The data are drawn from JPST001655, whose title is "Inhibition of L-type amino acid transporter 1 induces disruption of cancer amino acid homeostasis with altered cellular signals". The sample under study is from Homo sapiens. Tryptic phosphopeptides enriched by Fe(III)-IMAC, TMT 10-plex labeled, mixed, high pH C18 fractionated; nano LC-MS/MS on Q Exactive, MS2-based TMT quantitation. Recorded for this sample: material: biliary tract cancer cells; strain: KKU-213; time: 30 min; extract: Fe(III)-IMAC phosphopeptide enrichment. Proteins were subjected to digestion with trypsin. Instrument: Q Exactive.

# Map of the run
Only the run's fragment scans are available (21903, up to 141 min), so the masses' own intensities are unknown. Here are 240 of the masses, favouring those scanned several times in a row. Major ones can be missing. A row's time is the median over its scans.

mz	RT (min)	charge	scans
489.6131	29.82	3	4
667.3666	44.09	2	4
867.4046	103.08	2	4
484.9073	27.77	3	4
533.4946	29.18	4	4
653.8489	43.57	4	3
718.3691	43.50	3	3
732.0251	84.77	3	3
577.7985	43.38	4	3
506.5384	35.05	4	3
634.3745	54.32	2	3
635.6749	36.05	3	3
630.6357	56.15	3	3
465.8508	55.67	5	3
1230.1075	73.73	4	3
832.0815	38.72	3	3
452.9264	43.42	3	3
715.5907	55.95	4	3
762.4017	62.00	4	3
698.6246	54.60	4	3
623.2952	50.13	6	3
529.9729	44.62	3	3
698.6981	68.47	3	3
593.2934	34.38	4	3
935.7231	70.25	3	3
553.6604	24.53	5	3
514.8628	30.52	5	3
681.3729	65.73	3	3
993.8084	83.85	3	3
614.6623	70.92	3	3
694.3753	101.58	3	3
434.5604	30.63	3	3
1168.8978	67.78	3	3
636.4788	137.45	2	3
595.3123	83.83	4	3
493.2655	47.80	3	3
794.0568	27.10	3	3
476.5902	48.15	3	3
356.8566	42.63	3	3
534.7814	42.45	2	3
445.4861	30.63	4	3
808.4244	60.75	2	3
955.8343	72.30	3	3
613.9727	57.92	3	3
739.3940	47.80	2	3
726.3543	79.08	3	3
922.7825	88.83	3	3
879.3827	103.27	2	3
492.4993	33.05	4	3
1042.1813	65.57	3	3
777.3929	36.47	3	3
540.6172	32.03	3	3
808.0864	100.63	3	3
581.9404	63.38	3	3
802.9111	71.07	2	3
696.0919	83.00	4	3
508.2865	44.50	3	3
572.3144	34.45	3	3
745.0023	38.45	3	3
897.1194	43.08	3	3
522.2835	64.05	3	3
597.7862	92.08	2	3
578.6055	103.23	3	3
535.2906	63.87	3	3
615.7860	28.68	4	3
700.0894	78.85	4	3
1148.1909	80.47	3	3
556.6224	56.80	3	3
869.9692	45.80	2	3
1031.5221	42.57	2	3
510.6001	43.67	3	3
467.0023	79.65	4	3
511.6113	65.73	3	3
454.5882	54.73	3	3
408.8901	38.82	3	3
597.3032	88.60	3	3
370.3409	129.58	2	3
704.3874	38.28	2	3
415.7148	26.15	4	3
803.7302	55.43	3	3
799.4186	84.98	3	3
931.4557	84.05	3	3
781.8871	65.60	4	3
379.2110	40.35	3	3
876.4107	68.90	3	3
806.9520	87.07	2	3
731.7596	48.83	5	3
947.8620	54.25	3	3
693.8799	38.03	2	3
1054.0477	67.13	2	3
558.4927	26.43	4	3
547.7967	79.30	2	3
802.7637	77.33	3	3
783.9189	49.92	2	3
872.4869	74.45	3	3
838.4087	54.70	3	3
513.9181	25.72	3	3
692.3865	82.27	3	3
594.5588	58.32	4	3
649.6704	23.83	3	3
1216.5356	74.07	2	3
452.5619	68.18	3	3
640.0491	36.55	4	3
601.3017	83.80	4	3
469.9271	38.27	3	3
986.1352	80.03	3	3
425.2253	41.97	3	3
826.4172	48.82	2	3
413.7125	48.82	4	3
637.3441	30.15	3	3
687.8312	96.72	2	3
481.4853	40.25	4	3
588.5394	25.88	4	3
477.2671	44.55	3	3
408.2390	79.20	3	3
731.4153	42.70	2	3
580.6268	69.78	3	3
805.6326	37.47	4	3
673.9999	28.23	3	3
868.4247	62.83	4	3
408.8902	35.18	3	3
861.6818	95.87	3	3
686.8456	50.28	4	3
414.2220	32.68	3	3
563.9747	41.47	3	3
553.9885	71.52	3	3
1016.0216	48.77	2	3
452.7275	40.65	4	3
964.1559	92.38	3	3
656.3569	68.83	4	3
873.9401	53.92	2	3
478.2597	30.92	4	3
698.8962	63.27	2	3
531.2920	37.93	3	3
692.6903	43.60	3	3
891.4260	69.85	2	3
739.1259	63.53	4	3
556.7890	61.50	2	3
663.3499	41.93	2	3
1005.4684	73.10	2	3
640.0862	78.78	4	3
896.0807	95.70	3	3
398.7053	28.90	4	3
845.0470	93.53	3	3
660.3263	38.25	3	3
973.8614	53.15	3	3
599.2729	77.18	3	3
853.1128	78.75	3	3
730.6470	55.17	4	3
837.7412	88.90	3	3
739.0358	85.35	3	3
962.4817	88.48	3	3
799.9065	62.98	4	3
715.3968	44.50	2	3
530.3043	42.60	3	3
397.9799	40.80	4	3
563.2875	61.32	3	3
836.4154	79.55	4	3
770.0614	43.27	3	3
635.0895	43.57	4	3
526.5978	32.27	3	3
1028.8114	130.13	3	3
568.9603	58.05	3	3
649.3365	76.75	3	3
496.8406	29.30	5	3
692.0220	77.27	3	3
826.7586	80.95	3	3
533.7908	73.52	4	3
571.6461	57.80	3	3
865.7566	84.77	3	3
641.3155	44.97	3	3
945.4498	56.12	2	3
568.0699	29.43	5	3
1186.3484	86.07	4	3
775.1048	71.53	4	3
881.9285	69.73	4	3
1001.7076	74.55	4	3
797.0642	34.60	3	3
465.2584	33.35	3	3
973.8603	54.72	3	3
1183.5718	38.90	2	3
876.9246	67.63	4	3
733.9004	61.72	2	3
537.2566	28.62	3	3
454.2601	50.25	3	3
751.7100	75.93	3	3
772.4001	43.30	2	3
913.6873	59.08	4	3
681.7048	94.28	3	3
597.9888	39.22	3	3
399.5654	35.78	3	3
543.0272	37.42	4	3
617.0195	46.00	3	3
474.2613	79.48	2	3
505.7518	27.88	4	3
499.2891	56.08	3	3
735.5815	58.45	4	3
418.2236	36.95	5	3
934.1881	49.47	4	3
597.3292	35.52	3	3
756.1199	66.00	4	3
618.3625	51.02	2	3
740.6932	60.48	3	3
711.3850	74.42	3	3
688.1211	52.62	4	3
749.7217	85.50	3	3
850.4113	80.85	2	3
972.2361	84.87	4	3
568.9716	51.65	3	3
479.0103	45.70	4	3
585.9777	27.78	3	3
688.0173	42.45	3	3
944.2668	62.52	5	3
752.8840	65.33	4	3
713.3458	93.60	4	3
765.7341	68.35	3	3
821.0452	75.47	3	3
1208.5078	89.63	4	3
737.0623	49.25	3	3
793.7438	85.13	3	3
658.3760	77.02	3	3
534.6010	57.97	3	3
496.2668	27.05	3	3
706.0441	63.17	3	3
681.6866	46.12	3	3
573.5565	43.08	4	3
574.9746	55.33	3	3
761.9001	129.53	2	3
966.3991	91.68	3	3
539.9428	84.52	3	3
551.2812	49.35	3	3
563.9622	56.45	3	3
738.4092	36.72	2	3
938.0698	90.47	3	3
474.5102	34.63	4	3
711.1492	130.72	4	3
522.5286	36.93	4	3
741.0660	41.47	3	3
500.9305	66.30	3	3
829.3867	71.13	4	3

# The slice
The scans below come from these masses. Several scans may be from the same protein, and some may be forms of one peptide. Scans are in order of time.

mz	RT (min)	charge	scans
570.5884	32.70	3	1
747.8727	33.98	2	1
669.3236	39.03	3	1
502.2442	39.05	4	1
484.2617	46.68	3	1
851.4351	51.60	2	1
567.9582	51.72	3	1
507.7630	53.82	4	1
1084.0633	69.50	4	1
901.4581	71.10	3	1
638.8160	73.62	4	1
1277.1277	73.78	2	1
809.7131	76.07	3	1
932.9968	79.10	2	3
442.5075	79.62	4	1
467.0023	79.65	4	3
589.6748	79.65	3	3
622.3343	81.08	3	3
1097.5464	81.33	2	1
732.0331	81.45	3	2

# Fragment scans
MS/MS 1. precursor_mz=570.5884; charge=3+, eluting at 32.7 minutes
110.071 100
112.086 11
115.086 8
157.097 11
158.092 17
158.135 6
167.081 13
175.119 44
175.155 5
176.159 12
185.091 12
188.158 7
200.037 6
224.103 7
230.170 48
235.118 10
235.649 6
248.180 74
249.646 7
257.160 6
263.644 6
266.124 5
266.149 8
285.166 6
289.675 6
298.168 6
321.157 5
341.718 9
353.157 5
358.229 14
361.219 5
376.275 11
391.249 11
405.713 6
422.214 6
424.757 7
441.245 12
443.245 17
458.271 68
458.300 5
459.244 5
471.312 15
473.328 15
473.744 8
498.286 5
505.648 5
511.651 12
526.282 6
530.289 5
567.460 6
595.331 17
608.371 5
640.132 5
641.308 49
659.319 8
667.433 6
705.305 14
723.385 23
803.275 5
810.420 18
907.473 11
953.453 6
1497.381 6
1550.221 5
Assignments: immonium H 110.071, y4 458.271, whole tag 230.170, y1 175.119, y7 723.385, y8 810.420, y1-NH3 158.092, y5 595.331, b3-H3PO4 443.245, b5-H3PO4 705.305, internal PS-H2O 167.081, internal PS 185.091, y4-NH3 441.245, y9 907.473, internal PS-CO 157.097, immonium R-NH3 112.086, internal HP 235.118, y2-NH3 257.160, y5++ 298.168, y8++ 405.713, y3 361.219, b5 803.275, internal SGAH 353.157, internal GAH 266.124
Possible peptides:
#1 (+229.16)-SGS(+79.97)M(+15.99)DPSGAHPSVR - 55%
#2 (+229.16)-S(+79.97)GSM(+15.99)DPSGAHPSVR - 40%
From: KH domain-containing, RNA-binding, signal transduction-associated protein 1 (KHDRBS1, Q07666)

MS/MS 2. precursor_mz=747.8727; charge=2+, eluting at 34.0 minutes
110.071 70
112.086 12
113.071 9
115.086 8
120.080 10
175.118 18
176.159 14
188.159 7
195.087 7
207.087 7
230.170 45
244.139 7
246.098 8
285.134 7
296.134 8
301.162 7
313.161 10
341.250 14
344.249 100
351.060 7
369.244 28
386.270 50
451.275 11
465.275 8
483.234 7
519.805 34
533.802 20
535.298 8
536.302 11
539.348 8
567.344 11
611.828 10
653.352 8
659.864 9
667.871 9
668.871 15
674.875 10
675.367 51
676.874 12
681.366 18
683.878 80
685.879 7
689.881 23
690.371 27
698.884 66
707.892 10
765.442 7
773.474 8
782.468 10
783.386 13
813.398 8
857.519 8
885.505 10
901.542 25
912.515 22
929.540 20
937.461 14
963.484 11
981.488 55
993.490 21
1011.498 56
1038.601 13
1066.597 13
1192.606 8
Assignments: immonium H 110.071, prec-H3PO4++ 698.884, y9-H3PO4 1011.498, b1 386.270, whole tag 230.170, a6 901.542, b6-NH3 912.515, b7++ 533.802, b6 929.540, y1 175.118, a7 1038.601, b7 1066.597, immonium R-NH3 112.086, b3-NH3 567.344, immonium F 120.080, b5 782.468, b9-H3PO4++ 611.828, y7-H3PO4 813.398, b6++ 465.275, y2-H3PO4 244.139, b5-NH3 765.442, internal PTFH 483.234
Possible peptides:
#1 (+229.16)-RPTPTFHSS(+79.97)R - 90%
#2 (+229.16)-RPTPTFHS(+79.97)SR - 5%
From: Microtubule-actin cross-linking factor 1, isoforms 1/2/3/4/5 (MACF1, Q9UPN3)

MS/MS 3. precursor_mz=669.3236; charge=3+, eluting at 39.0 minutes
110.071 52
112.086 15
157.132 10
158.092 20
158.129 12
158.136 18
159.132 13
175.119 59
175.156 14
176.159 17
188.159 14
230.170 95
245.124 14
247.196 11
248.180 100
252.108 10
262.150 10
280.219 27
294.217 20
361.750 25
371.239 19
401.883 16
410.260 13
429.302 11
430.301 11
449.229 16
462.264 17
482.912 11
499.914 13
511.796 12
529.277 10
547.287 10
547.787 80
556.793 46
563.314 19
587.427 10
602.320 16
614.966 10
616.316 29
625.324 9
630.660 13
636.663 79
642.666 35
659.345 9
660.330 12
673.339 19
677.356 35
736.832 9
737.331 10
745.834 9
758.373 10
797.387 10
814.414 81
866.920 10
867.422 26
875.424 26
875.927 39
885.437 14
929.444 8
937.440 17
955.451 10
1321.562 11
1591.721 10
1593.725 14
Assignments: whole tag 230.170, y7 814.414, b5-H3PO4++ 547.787, prec-H3PO4+++ 636.663, y1 175.119, immonium H 110.071, y6 677.356, b6-H3PO4++ 616.316, y1-NH3 158.092, b1++ 294.217, y5 563.314, b7-H3PO4++ 673.339, y4 462.264, immonium R-NH3 112.086, y2-NH3 245.124, b3-H3PO4++ 410.260, y6-NH3 660.330, y11-H3PO4 1321.562, y7-NH3 797.387, y2 262.150, internal HN 252.108, b1 587.427, y6-H2O 659.345, y8 929.444
Possible peptides:
#1 (+229.16)-K(+229.16)YS(+79.97)C(+57.02)DHNTSLSR - 99%
From: Microtubule-actin cross-linking factor 1, isoforms 1/2/3/4/5 (MACF1, Q9UPN3)

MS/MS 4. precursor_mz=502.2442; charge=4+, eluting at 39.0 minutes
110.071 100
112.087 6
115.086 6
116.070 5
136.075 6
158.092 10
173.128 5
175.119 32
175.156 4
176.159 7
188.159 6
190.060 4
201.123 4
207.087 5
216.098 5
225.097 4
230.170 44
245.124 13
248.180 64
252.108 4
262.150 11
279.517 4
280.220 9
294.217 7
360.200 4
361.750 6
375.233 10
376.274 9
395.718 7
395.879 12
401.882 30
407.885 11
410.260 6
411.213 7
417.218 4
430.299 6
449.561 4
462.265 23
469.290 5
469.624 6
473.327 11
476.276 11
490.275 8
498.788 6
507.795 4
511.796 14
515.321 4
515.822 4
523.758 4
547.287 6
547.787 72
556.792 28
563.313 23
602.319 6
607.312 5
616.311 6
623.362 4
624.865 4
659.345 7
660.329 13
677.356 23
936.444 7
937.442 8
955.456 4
The same neutral mass as scan 3, in a different charge state and at about the same time. Recurring here: scan 3's b1++, y1, y2, y4, y5 and y6.
Assignments: immonium H 110.071, b5-H3PO4++ 547.787, whole tag 230.170, y1 175.119, y4 462.265, y6 677.356, y5 563.313, y2-NH3 245.124, y6-NH3 660.329, y2 262.150, y1-NH3 158.092, y3 375.233, b4-H3PO4++ 490.275, y6-H2O 659.345, b1++ 294.217, b6-H3PO4++ 616.311, b3-H3PO4++ 410.260, immonium Y 136.075, immonium R-NH3 112.087, internal SL-CO 173.128, internal NT 216.098, internal SL 201.123, internal HN 252.108
Possible peptides:
#1 (+229.16)-K(+229.16)YS(+79.97)C(+57.02)DHNTSLSR - 99%
From: Microtubule-actin cross-linking factor 1, isoforms 1/2/3/4/5 (MACF1, Q9UPN3)

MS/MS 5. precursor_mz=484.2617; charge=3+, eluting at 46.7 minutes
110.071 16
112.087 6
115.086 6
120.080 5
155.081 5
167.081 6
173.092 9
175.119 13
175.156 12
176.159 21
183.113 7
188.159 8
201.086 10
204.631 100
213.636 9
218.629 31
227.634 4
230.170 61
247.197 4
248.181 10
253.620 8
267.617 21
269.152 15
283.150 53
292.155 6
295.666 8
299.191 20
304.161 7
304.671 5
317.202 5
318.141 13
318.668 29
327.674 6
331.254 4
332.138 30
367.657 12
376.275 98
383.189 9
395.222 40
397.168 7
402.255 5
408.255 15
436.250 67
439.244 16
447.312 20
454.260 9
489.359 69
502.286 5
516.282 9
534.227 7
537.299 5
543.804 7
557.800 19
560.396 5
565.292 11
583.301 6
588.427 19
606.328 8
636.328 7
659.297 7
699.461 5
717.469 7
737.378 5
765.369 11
Assignments: y1 376.275, y2 489.359, b2-H3PO4 436.250, whole tag 230.170, b3-H3PO4++ 283.150, b2-H3PO4++ 218.629, b3++ 332.138, b4-H3PO4++ 318.668, b2++ 267.617, y3 588.427, immonium H 110.071, b4++ 367.657, b3-H3PO4 565.292, b5-H3PO4 765.369, internal EA 201.086, internal EA-CO 173.092, b5-H3PO4++ 383.189, y4 717.469, b2 534.227, b1 397.168, b4-H3PO4 636.328, y4-H2O 699.461
Possible peptides:
#1 (+229.16)-S(+79.97)HEAEVLK(+229.16) - 99%
From: Stathmin (STMN1, P16949)

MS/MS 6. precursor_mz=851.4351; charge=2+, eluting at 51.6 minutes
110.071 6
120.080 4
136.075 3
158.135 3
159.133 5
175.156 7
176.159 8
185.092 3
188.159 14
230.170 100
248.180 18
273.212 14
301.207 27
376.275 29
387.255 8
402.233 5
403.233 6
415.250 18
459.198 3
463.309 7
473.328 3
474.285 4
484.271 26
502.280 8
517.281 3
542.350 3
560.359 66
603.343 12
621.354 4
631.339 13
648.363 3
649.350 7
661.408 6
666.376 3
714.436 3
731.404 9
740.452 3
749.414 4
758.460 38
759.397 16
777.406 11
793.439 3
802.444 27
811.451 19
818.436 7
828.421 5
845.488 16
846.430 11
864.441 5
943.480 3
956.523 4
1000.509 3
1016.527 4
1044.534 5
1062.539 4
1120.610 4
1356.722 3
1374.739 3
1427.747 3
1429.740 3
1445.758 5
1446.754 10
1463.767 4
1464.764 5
Assignments: whole tag 230.170, y3 560.359, y5 758.460, y1 376.275, b1 301.207, prec-H3PO4++ 802.444, b3-H3PO4 484.271, b2 415.250, y6 845.488, b5-H3PO4 759.397, a1 273.212, b4-H3PO4 631.339, b6-H3PO4 846.430, a2 387.255, y2 463.309, y4 661.408, b8-H3PO4 1044.534, y7-NH3 956.523, immonium F 120.080, y8 1120.610, y5-H2O 740.452, y3-H2O 542.350, internal SP 185.092, b7-H3PO4 943.480
Possible peptides:
#1 (+229.16)-ANS(+79.97)FQSPTPSK(+229.16) - 85%
#2 (+229.16)-ANSFQS(+79.97)PTPSK(+229.16) - 15%
From: [F-actin]-monooxygenase MICAL2 (MICAL2, O94851)

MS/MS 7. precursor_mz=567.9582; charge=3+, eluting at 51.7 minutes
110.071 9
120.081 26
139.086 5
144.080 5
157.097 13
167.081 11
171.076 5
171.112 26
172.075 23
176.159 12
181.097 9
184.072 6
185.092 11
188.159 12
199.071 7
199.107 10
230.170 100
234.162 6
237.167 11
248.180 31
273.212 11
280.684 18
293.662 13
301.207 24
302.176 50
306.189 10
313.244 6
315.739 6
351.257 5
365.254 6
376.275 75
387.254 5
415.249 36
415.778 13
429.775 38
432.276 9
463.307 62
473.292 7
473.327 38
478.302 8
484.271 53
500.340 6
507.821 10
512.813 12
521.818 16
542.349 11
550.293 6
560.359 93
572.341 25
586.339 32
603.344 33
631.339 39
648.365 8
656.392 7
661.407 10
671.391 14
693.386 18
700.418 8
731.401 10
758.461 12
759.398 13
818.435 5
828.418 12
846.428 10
The same neutral mass as scan 6, at another charge and at about the same time. The peaks in common include that scan's b1, b2, y1, y2, y3, y4 and y5.
Assignments: whole tag 230.170, y3 560.359, y1 376.275, y2 463.307, b3-H3PO4 484.271, b4-H3PO4 631.339, b2 415.249, immonium F 120.081, internal PT-CO 171.112, b1 301.207, y3++ 280.684, internal SP-CO 157.097, b5-H3PO4 759.398, y5 758.461, internal SP-H2O 167.081, a1 273.212, y3-H2O 542.349, internal SP 185.092, b6-H3PO4 846.428, y4 661.407, internal PT 199.107, internal PT-H2O 181.097, a2 387.254
Possible peptides:
#1 (+229.16)-ANS(+79.97)FQSPTPSK(+229.16) - 98%
From: [F-actin]-monooxygenase MICAL2 (MICAL2, O94851)

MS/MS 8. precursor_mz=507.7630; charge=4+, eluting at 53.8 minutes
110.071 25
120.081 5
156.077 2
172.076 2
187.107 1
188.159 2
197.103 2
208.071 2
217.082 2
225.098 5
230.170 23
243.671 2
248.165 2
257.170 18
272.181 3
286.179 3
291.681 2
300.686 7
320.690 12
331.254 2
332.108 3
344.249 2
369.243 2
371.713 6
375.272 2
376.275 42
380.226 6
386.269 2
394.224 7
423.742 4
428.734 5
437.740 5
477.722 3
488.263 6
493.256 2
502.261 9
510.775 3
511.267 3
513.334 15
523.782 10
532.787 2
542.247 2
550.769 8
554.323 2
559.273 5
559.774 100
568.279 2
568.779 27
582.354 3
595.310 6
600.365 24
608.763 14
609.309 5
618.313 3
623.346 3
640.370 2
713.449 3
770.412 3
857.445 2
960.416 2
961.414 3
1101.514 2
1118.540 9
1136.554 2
Assignments: b8-H3PO4++ 559.774, y1 376.275, immonium H 110.071, y3 600.365, whole tag 230.170, y2++ 257.170, y2 513.334, b8++ 608.763, b4-H3PO4++ 320.690, b7-H3PO4++ 502.261, b8-H3PO4 1118.540, y3++ 300.686, b5-H3PO4++ 394.224, b9-H3PO4++ 609.309, b6-H3PO4++ 437.740, internal SH 225.098, immonium F 120.081, y3-H2O 582.354, b6-H2O++ 477.722, internal SED 332.108, b3++ 286.179, y4 713.449, b3-NH3 554.323, b1 386.269, b7-H2O++ 542.247, internal SH-CO 197.103, internal SE 217.082, b4-H3PO4 640.370, y3-H2O++ 291.681
Possible peptides:
#1 (+229.16)-RQGS(+79.97)FSEDVISHK(+229.16) - 98%
From: Microtubule-actin cross-linking factor 1, isoforms 1/2/3/4/5 (MACF1, Q9UPN3)

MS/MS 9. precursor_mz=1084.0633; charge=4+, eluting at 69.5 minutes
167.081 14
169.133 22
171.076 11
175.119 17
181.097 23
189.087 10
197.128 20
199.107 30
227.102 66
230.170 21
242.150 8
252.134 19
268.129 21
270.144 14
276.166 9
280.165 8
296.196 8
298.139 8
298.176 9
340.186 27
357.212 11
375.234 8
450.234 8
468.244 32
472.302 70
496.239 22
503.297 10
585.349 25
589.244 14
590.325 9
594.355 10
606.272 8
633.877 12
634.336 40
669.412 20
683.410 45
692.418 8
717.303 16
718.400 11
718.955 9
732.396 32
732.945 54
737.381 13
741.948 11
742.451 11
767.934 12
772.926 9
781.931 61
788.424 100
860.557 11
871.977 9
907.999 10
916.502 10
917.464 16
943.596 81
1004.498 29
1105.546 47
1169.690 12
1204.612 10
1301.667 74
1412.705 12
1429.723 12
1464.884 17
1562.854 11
Assignments: -
Possible peptides: not identified

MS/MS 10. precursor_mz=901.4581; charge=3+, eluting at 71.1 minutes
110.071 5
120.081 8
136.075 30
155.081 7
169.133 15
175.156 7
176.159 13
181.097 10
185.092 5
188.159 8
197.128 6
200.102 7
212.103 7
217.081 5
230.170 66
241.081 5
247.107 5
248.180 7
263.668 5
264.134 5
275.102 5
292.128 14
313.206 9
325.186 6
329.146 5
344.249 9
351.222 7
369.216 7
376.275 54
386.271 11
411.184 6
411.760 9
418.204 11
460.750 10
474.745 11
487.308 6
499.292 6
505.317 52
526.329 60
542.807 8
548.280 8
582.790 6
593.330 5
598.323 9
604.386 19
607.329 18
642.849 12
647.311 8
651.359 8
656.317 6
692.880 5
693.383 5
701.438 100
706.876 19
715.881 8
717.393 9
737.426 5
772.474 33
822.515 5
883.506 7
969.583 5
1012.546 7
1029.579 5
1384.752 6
Assignments: y4 701.438, whole tag 230.170, b3-H3PO4 526.329, y1 376.275, y2 505.317, y5 772.474, immonium Y 136.075, b11-H3PO4++ 706.876, y3 604.386, b9-H3PO4++ 607.329, internal PV-CO 169.133, internal QY 292.128, b10-H3PO4++ 642.849, b5++ 418.204, b1 386.271, b6++ 474.745, immonium F 120.081, b9-H2O++ 647.311, b8-H3PO4++ 542.807, b7++ 548.280, internal PN 212.103, internal AQ 200.102, y7-NH3 1012.546, y4++ 351.222, b5-H3PO4++ 369.216, y6-H2O 883.506, b9++ 656.317, b8-H2O++ 582.790, b7-H3PO4++ 499.292, internal PV 197.128, internal PNL 325.186, y2-H2O 487.308, b3-H3PO4++ 263.668, b5-H3PO4 737.426, internal SE 217.081, internal EAQ 329.146, y7 1029.579, internal QY-CO 264.134
Possible peptides:
#1 (+229.16)-RAS(+79.97)PNLFSEAQYQEAPVEK(+229.16) - 99%
From: Centrosomal P4.1-associated protein (CPAP, Q9HC77)

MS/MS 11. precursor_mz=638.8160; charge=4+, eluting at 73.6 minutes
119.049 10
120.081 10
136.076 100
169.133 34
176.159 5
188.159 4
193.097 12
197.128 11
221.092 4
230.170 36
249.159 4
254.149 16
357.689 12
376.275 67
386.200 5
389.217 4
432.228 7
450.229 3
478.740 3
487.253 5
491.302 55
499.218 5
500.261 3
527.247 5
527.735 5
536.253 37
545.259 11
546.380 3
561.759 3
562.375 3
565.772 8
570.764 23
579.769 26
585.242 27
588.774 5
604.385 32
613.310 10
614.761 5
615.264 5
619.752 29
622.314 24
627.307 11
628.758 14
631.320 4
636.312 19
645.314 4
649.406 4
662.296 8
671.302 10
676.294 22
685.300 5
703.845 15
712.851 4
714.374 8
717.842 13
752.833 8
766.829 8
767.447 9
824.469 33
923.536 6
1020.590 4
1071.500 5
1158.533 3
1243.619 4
Assignments: immonium Y 136.076, y1 376.275, y2 491.302, b9-H3PO4++ 536.253, whole tag 230.170, internal PV-CO 169.133, y5 824.469, y3 604.385, b10-H2O++ 619.752, b9++ 585.242, b10-H3PO4++ 579.769, b11-H2O++ 676.294, b11-H3PO4++ 636.312, internal PVG 254.149, b10++ 628.758, b12-H3PO4++ 717.842, b5-H3PO4++ 357.689, internal GY-CO 193.097, internal PV 197.128, y4 767.447, b5-H3PO4 714.374, b12++ 766.829, b2 432.228, y6 923.536, b9-H3PO4 1071.500, b7++ 499.218, b11++ 685.300, b6-H3PO4++ 386.200, y7 1020.590, internal GY 221.092, b7-H3PO4++ 450.229, b8-H3PO4++ 478.740, b10-H3PO4 1158.533
Possible peptides:
#1 (+229.16)-SDRGS(+79.97)GQGDSLYPVGYLDK(+229.16) - 90%
#2 (+229.16)-S(+79.97)DRGSGQGDSLYPVGYLDK(+229.16) - 5%
From: ER membrane protein complex subunit 4 (EMC4, Q5J8M3)

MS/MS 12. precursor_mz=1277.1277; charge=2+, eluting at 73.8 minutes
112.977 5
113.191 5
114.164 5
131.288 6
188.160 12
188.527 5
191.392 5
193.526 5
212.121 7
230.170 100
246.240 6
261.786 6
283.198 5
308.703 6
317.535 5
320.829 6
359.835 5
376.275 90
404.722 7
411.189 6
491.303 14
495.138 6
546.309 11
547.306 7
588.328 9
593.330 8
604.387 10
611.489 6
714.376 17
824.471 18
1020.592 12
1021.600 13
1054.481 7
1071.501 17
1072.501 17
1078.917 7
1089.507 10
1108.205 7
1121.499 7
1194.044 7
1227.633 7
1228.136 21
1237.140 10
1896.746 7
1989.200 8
Assignments: whole tag 230.170, y1 376.275, prec-H3PO4++ iso1 1228.136, y5 824.471, b5-H2O 714.376, b9-H2O iso1 1072.501, b9-H2O 1071.501, y2 491.303, y7 iso1 1021.600, y7 1020.592, b9 1089.507, y3 604.387, b3 588.328, prec-H3PO4++ 1227.633
Possible peptides:
#1 (+229.16)-SDRGSGQGDS(+79.97)LYPVGYLDK(+229.16) picked at isotope +1 - 60%
#2 (+229.16)-SDRGSGQGDSLY(+79.97)PVGYLDK(+229.16) picked at isotope +1 - 20%
#3 (+229.16)-SDRGS(+79.97)GQGDSLYPVGYLDK(+229.16) picked at isotope +1 - 10%
From: ER membrane protein complex subunit 4 (EMC4, Q5J8M3)

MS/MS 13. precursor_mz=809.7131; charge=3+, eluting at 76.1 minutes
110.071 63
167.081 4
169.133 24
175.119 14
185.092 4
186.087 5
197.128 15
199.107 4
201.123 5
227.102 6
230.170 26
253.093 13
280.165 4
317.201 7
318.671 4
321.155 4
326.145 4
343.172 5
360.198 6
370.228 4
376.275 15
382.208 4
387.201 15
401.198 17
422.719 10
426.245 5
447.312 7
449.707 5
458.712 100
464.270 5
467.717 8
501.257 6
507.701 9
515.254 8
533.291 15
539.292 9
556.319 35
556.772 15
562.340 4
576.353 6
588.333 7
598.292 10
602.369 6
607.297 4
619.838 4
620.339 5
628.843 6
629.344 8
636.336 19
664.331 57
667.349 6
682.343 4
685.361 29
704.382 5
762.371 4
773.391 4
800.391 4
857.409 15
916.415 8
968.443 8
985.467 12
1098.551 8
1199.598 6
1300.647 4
Assignments: b6-H3PO4++ 458.712, immonium H 110.071, b4-H3PO4 664.331, y5 556.319, y6 685.361, whole tag 230.170, internal PV-CO 169.133, b5-H3PO4++ 401.198, b3-H3PO4 533.291, internal PV 197.128, y8 857.409, y1 175.119, internal HD 253.093, y9 985.467, b6++ 507.701, y5-NH3 539.292, b6-H3PO4 916.415, y9-NH3 968.443, y10 1098.551, b7-H3PO4++ 515.254, b1 317.201, y11 1199.598, y6-H2O 667.349, y3 360.198, internal EP 227.102, internal QG 186.087, b2 464.270, y3-NH3 343.172, y12 1300.647, y7 800.391, internal PVGQ 382.208, internal EP-CO 199.107
Possible peptides:
#1 (+229.16)-SFS(+79.97)MHDLTTIQGDEPVGQR - 99%
From: Receptor expression-enhancing protein 3 (REEP3, Q6NUK4)

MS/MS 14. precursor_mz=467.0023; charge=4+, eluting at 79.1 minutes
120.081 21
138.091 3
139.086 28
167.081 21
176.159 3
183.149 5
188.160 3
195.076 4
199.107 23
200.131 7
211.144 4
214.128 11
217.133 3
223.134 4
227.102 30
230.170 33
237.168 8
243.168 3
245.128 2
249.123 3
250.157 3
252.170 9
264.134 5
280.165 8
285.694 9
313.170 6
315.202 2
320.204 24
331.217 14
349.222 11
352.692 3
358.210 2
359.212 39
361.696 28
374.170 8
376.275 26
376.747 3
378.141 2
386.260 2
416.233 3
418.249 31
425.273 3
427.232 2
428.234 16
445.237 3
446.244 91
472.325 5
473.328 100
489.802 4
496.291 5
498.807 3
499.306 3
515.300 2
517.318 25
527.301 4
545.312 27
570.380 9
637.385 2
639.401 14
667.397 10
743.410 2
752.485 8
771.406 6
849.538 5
Assignments: y2 473.328, b2 446.244, b1 359.212, whole tag 230.170, a2 418.249, internal PE 227.102, b3 545.312, y1 376.275, a3 517.318, y4-H3PO4++ 320.204, internal PE-CO 199.107, immonium F 120.081, b2-H2O 428.234, a1 331.217, y4-H3PO4 639.401, y3++ 285.694, y3 570.380, internal PEF 374.170, y5-H3PO4 752.485, y2++ 237.168, b5 771.406, internal PL-CO 183.149, y6-H3PO4 849.538, b3-H2O 527.301, internal PL 211.144, y5-H3PO4++ 376.747, internal FP-CO 217.133, y7-H3PO4++ iso1 499.306, y7-H3PO4++ 498.807, y6-H3PO4++ 425.273, internal FPL 358.210, a5 743.410, internal PLS(+79.97) 378.141, internal FP 245.128
Possible peptides:
#1 (+229.16)-ESVPEFPLS(+79.97)PPK(+229.16) - 99%
From: Stathmin (STMN1, P16949)

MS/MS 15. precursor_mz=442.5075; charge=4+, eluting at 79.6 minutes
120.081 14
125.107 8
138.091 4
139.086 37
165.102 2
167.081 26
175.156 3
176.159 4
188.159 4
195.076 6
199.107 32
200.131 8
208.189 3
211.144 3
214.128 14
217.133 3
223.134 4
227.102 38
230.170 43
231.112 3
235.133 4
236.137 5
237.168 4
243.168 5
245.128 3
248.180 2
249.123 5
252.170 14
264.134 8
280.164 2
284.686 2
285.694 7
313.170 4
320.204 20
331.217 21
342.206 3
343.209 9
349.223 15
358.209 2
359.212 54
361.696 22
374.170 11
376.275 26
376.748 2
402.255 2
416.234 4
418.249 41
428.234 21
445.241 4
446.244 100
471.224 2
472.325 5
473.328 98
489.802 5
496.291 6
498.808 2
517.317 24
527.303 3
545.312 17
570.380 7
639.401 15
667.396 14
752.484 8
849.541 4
Against scan 14, this peptide measures about 97.98 Da lighter. Recurring here: that scan's b1, b2, b3, y1, y2, y2++, y3 and y3++.
Assignments: b2 446.244, y2 473.328, b1 359.212, whole tag 230.170, a2 418.249, internal PE 227.102, internal S(-18.01)P-CO 139.086, internal PE-CO 199.107, internal S(-18.01)P 167.081, y1 376.275, a3 517.317, a1 331.217, b2-H2O 428.234, y4++ 320.204, b3 545.312, y4 639.401, immonium F 120.081, internal PEF 374.170, y5 752.484, internal S(-18.01)PP 264.134, y3++ 285.694, y3 570.380, y7-H2O++ 489.802, y6 849.541, y2++ 237.168, b3-H2O 527.303, internal FP-CO 217.133, internal FP 245.128, internal PL 211.144, y7++ 498.808, internal PLS(-18.01) 280.164, internal PEFP 471.224, y5++ 376.748
Possible peptides:
#1 (+229.16)-ESVPEFPLS(-18.01)PPK(+229.16) - 90%
From: Stathmin (STMN1, P16949)

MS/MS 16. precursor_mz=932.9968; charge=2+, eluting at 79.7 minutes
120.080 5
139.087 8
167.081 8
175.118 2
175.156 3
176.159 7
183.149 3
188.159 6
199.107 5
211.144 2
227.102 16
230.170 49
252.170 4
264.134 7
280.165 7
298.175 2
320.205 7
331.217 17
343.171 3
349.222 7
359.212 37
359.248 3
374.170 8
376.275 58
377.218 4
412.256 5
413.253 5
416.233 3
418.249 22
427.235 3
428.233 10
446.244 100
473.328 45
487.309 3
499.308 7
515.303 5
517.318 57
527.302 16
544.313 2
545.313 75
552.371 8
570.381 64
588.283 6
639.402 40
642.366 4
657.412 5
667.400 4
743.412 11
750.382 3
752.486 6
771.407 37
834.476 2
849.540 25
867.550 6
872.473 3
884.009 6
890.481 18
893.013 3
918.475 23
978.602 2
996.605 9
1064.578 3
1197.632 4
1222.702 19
Same neutral mass as scan 14, at another charge. Recurring here: scan 14's b1, b2, b3, b5, y1, y2 and y3.
Assignments: b2 446.244, b3 545.313, y3 570.381, y1 376.275, a3 517.318, whole tag 230.170, y2 473.328, y4-H3PO4 639.402, b1 359.212, b5 771.407, y6-H3PO4 849.540, b6 918.475, a2 418.249, y9-H3PO4 1222.702, a6 890.481, a1 331.217, b3-H2O 527.302, internal PE 227.102, a5 743.412, b2-H2O 428.233, y7-H3PO4 996.605, internal PEF 374.170, y3-H2O 552.371, y5-H3PO4 752.486, prec-H3PO4++ 884.009, immonium F 120.080, internal PE-CO 199.107, b9-H3PO4 1197.632, b4 642.366, internal PL-CO 183.149, y1-NH3 359.248, internal PL 211.144
Possible peptides:
#1 (+229.16)-ESVPEFPLS(+79.97)PPK(+229.16) - 99%
From: Stathmin (STMN1, P16949)

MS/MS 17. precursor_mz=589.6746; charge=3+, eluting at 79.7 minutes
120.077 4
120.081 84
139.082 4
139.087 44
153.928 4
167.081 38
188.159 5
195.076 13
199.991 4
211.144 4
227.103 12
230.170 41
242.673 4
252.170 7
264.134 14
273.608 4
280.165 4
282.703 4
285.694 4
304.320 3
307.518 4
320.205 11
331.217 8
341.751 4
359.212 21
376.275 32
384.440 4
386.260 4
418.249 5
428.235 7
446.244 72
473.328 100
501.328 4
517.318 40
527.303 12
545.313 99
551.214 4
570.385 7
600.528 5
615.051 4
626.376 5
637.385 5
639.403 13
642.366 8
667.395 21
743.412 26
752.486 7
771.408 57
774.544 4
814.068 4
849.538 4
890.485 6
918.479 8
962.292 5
Same neutral mass as scan 15, at another charge and at about the same time. Recurring here: scan 15's y1, y2, y3, y3++, y4, y4++, y5 and y6.
Assignments: y2 473.328, b3 545.313, immonium F 120.081, b2 446.244, b5 771.408, internal S(-18.01)P-CO 139.087, whole tag 230.170, a3 517.318, internal S(-18.01)P 167.081, y1 376.275, a5 743.412, b1 359.212, internal S(-18.01)PP 264.134, y4 639.403, b3-H2O 527.303, internal PE 227.103, y4++ 320.205, a1 331.217, b4 642.366, b6 918.479, y5 752.486, b2-H2O 428.235, y3 570.385, a6 890.485, a2 418.249, internal PLS(-18.01) 280.165, y6 849.538, internal PL 211.144, y3++ 285.694
Possible peptides:
#1 (+229.16)-ESVPEFPLS(-18.01)PPK(+229.16) - 90%
From: Stathmin (STMN1, P16949)

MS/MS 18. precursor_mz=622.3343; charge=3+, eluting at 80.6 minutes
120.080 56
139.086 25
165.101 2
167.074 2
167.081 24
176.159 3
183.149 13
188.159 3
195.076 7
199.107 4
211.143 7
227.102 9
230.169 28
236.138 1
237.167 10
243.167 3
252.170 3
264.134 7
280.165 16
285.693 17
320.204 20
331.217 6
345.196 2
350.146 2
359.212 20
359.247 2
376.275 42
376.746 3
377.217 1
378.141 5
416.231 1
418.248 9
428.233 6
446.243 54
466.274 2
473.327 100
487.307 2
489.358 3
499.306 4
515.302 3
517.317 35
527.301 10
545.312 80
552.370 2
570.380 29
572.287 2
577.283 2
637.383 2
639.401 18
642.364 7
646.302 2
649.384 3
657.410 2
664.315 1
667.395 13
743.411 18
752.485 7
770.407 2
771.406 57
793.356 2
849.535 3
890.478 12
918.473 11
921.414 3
The same neutral mass as scan 14, at another charge. Recurring here: scan 14's b2, b3, b5, y1, y2, y2++, y3 and y3++.
Assignments: y2 473.327, b3 545.312, b5 771.406, immonium F 120.080, b2 446.243, y1 376.275, a3 517.317, y3 570.380, whole tag 230.169, y4-H3PO4++ 320.204, b1 359.212, y4-H3PO4 639.401, a5 743.411, y3++ 285.693, internal PL-CO 183.149, a6 890.478, b6 918.473, y2++ 237.167, b3-H2O 527.301, internal PE 227.102, a2 418.248, y5-H3PO4 752.485, internal PL 211.143, b4 642.364, a1 331.217, b2-H2O 428.233, internal PLS(+79.97) 378.141, internal PE-CO 199.107, y5-H3PO4++ 376.746, y6-H3PO4 849.535, y3-H2O 552.370, y1-NH3 359.247
Possible peptides:
#1 (+229.16)-ESVPEFPLS(+79.97)PPK(+229.16) - 99%
From: Stathmin (STMN1, P16949)

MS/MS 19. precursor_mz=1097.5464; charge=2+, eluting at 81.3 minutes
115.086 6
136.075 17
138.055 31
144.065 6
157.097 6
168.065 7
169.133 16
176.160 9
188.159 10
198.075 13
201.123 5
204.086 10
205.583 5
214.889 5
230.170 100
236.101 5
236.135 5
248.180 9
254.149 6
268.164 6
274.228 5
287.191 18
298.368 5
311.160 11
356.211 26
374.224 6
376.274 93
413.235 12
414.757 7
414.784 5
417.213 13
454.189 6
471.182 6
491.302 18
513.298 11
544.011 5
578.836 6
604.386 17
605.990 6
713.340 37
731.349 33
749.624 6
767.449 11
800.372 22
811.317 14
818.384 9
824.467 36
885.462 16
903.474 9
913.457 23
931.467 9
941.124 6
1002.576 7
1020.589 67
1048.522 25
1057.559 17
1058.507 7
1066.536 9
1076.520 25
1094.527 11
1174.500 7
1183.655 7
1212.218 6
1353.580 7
Against scan 11, this peptide measures about 358.16 Da lighter. Shared peaks include scan 11's y1, y2, y3, y4, y5 and y7.
Assignments: whole tag 230.170, y1 376.274, y7 1020.589, b6-H3PO4 713.340, y5 824.467, b2-H3PO4 356.211, b9-H3PO4 1076.520, b8-H3PO4 913.457, b7-H3PO4 800.372, y2 491.302, b1 287.191, immonium Y 136.075, y3 604.386, b6 811.317, internal YPVG 417.213, b3-H3PO4 413.235, y4 767.449, b9 1174.500, y7-H2O 1002.576, y8 1183.655, b11-NH3 1353.580, internal VG 157.097, b2 454.189, internal PVG 254.149, internal SL 201.123
Possible peptides:
#1 (+229.16)-GS(+79.97)GQGDSLYPVGYLDK(+229.16) - 99%
From: ER membrane protein complex subunit 4 (EMC4, Q5J8M3)

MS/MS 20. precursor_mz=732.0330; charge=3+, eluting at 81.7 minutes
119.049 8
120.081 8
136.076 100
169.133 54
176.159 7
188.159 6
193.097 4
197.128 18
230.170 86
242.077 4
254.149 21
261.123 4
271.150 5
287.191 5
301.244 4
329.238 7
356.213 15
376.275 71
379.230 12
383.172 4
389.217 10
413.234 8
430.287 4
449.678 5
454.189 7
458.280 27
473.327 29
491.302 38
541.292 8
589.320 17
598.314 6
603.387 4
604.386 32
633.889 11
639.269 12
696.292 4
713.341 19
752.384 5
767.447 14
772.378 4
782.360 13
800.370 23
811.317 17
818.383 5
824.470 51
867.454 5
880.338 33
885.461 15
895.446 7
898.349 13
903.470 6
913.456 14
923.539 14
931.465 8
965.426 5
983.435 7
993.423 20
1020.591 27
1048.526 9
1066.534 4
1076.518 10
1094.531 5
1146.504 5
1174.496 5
Same neutral mass as scan 19, at another charge and at about the same time. Shared peaks include that scan's b6, b9, y1, y2, y3, y4, y5 and y7.
Assignments: immonium Y 136.076, whole tag 230.170, y1 376.275, internal PV-CO 169.133, y5 824.470, y2 491.302, b7-H2O 880.338, y3 604.386, y7 1020.591, b7-H3PO4 800.370, internal PVG 254.149, b8-H2O 993.423, b6-H3PO4 713.341, internal PV 197.128, b6 811.317, b2-H3PO4 356.213, y4 767.447, y6 923.539, b8-H3PO4 913.456, b7 898.349, b4 639.269, b9-H3PO4 1076.518, b3-H3PO4 413.234, b4-H3PO4 541.292, b2 454.189, b5-H3PO4 598.314, b9 1174.496, a9 1146.504, b1 287.191, b5 696.292, internal YP 261.123
Possible peptides:
#1 (+229.16)-GS(+79.97)GQGDSLYPVGYLDK(+229.16) - 99%
From: ER membrane protein complex subunit 4 (EMC4, Q5J8M3)

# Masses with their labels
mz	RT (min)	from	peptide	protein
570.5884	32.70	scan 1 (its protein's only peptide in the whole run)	(+229.16)-SGS(+79.97)M(+15.99)DPSGAHPSVR (site uncertain)	KHDRBS1 (rests on one peptide)
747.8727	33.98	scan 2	(+229.16)-RPTPTFHSS(+79.97)R (site uncertain)	MACF1
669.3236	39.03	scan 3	(+229.16)-K(+229.16)YS(+79.97)C(+57.02)DHNTSLSR	MACF1
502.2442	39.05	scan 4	(+229.16)-K(+229.16)YS(+79.97)C(+57.02)DHNTSLSR	MACF1
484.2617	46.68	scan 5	(+229.16)-S(+79.97)HEAEVLK(+229.16)	STMN1
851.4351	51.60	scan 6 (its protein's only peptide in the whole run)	(+229.16)-ANS(+79.97)FQSPTPSK(+229.16) (site uncertain)	MICAL2 (rests on one peptide)
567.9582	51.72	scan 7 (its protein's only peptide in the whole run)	(+229.16)-ANS(+79.97)FQSPTPSK(+229.16)	MICAL2 (rests on one peptide)
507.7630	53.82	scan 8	(+229.16)-RQGS(+79.97)FSEDVISHK(+229.16)	MACF1
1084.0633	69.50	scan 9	not assigned	-
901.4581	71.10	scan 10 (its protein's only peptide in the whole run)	(+229.16)-RAS(+79.97)PNLFSEAQYQEAPVEK(+229.16)	CPAP (rests on one peptide)
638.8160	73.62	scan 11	(+229.16)-SDRGS(+79.97)GQGDSLYPVGYLDK(+229.16) (site uncertain)	EMC4
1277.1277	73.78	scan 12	(+229.16)-SDRGSGQGDS(+79.97)LYPVGYLDK(+229.16) picked at isotope +1 (site uncertain)	EMC4
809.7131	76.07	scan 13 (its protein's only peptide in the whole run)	(+229.16)-SFS(+79.97)MHDLTTIQGDEPVGQR	REEP3 (rests on one peptide)
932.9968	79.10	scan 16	(+229.16)-ESVPEFPLS(+79.97)PPK(+229.16)	STMN1
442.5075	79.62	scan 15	(+229.16)-ESVPEFPLS(-18.01)PPK(+229.16)	STMN1
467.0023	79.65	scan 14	(+229.16)-ESVPEFPLS(+79.97)PPK(+229.16)	STMN1
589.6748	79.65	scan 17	(+229.16)-ESVPEFPLS(-18.01)PPK(+229.16)	STMN1
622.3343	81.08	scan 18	(+229.16)-ESVPEFPLS(+79.97)PPK(+229.16)	STMN1
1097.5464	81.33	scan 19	(+229.16)-GS(+79.97)GQGDSLYPVGYLDK(+229.16)	EMC4
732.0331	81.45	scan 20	(+229.16)-GS(+79.97)GQGDSLYPVGYLDK(+229.16)	EMC4

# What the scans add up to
- Scans 2, 3, 4 and 8: 3 peptides of Microtubule-actin cross-linking factor 1, isoforms 1/2/3/4/5 (MACF1, Q9UPN3). These scans cover residues 812-823, 3924-3936 and 7271-7280 of its 7388 residues.
- Scans 5, 14, 15, 16, 17 and 18: 2 peptides of Stathmin (STMN1, P16949). These scans cover residues 30-41 and 63-70 of its 149 residues.
- Scans 11, 12, 19 and 20: 2 peptides of ER membrane protein complex subunit 4 (EMC4, Q5J8M3). These scans cover residues 32-50 of its 183 residues.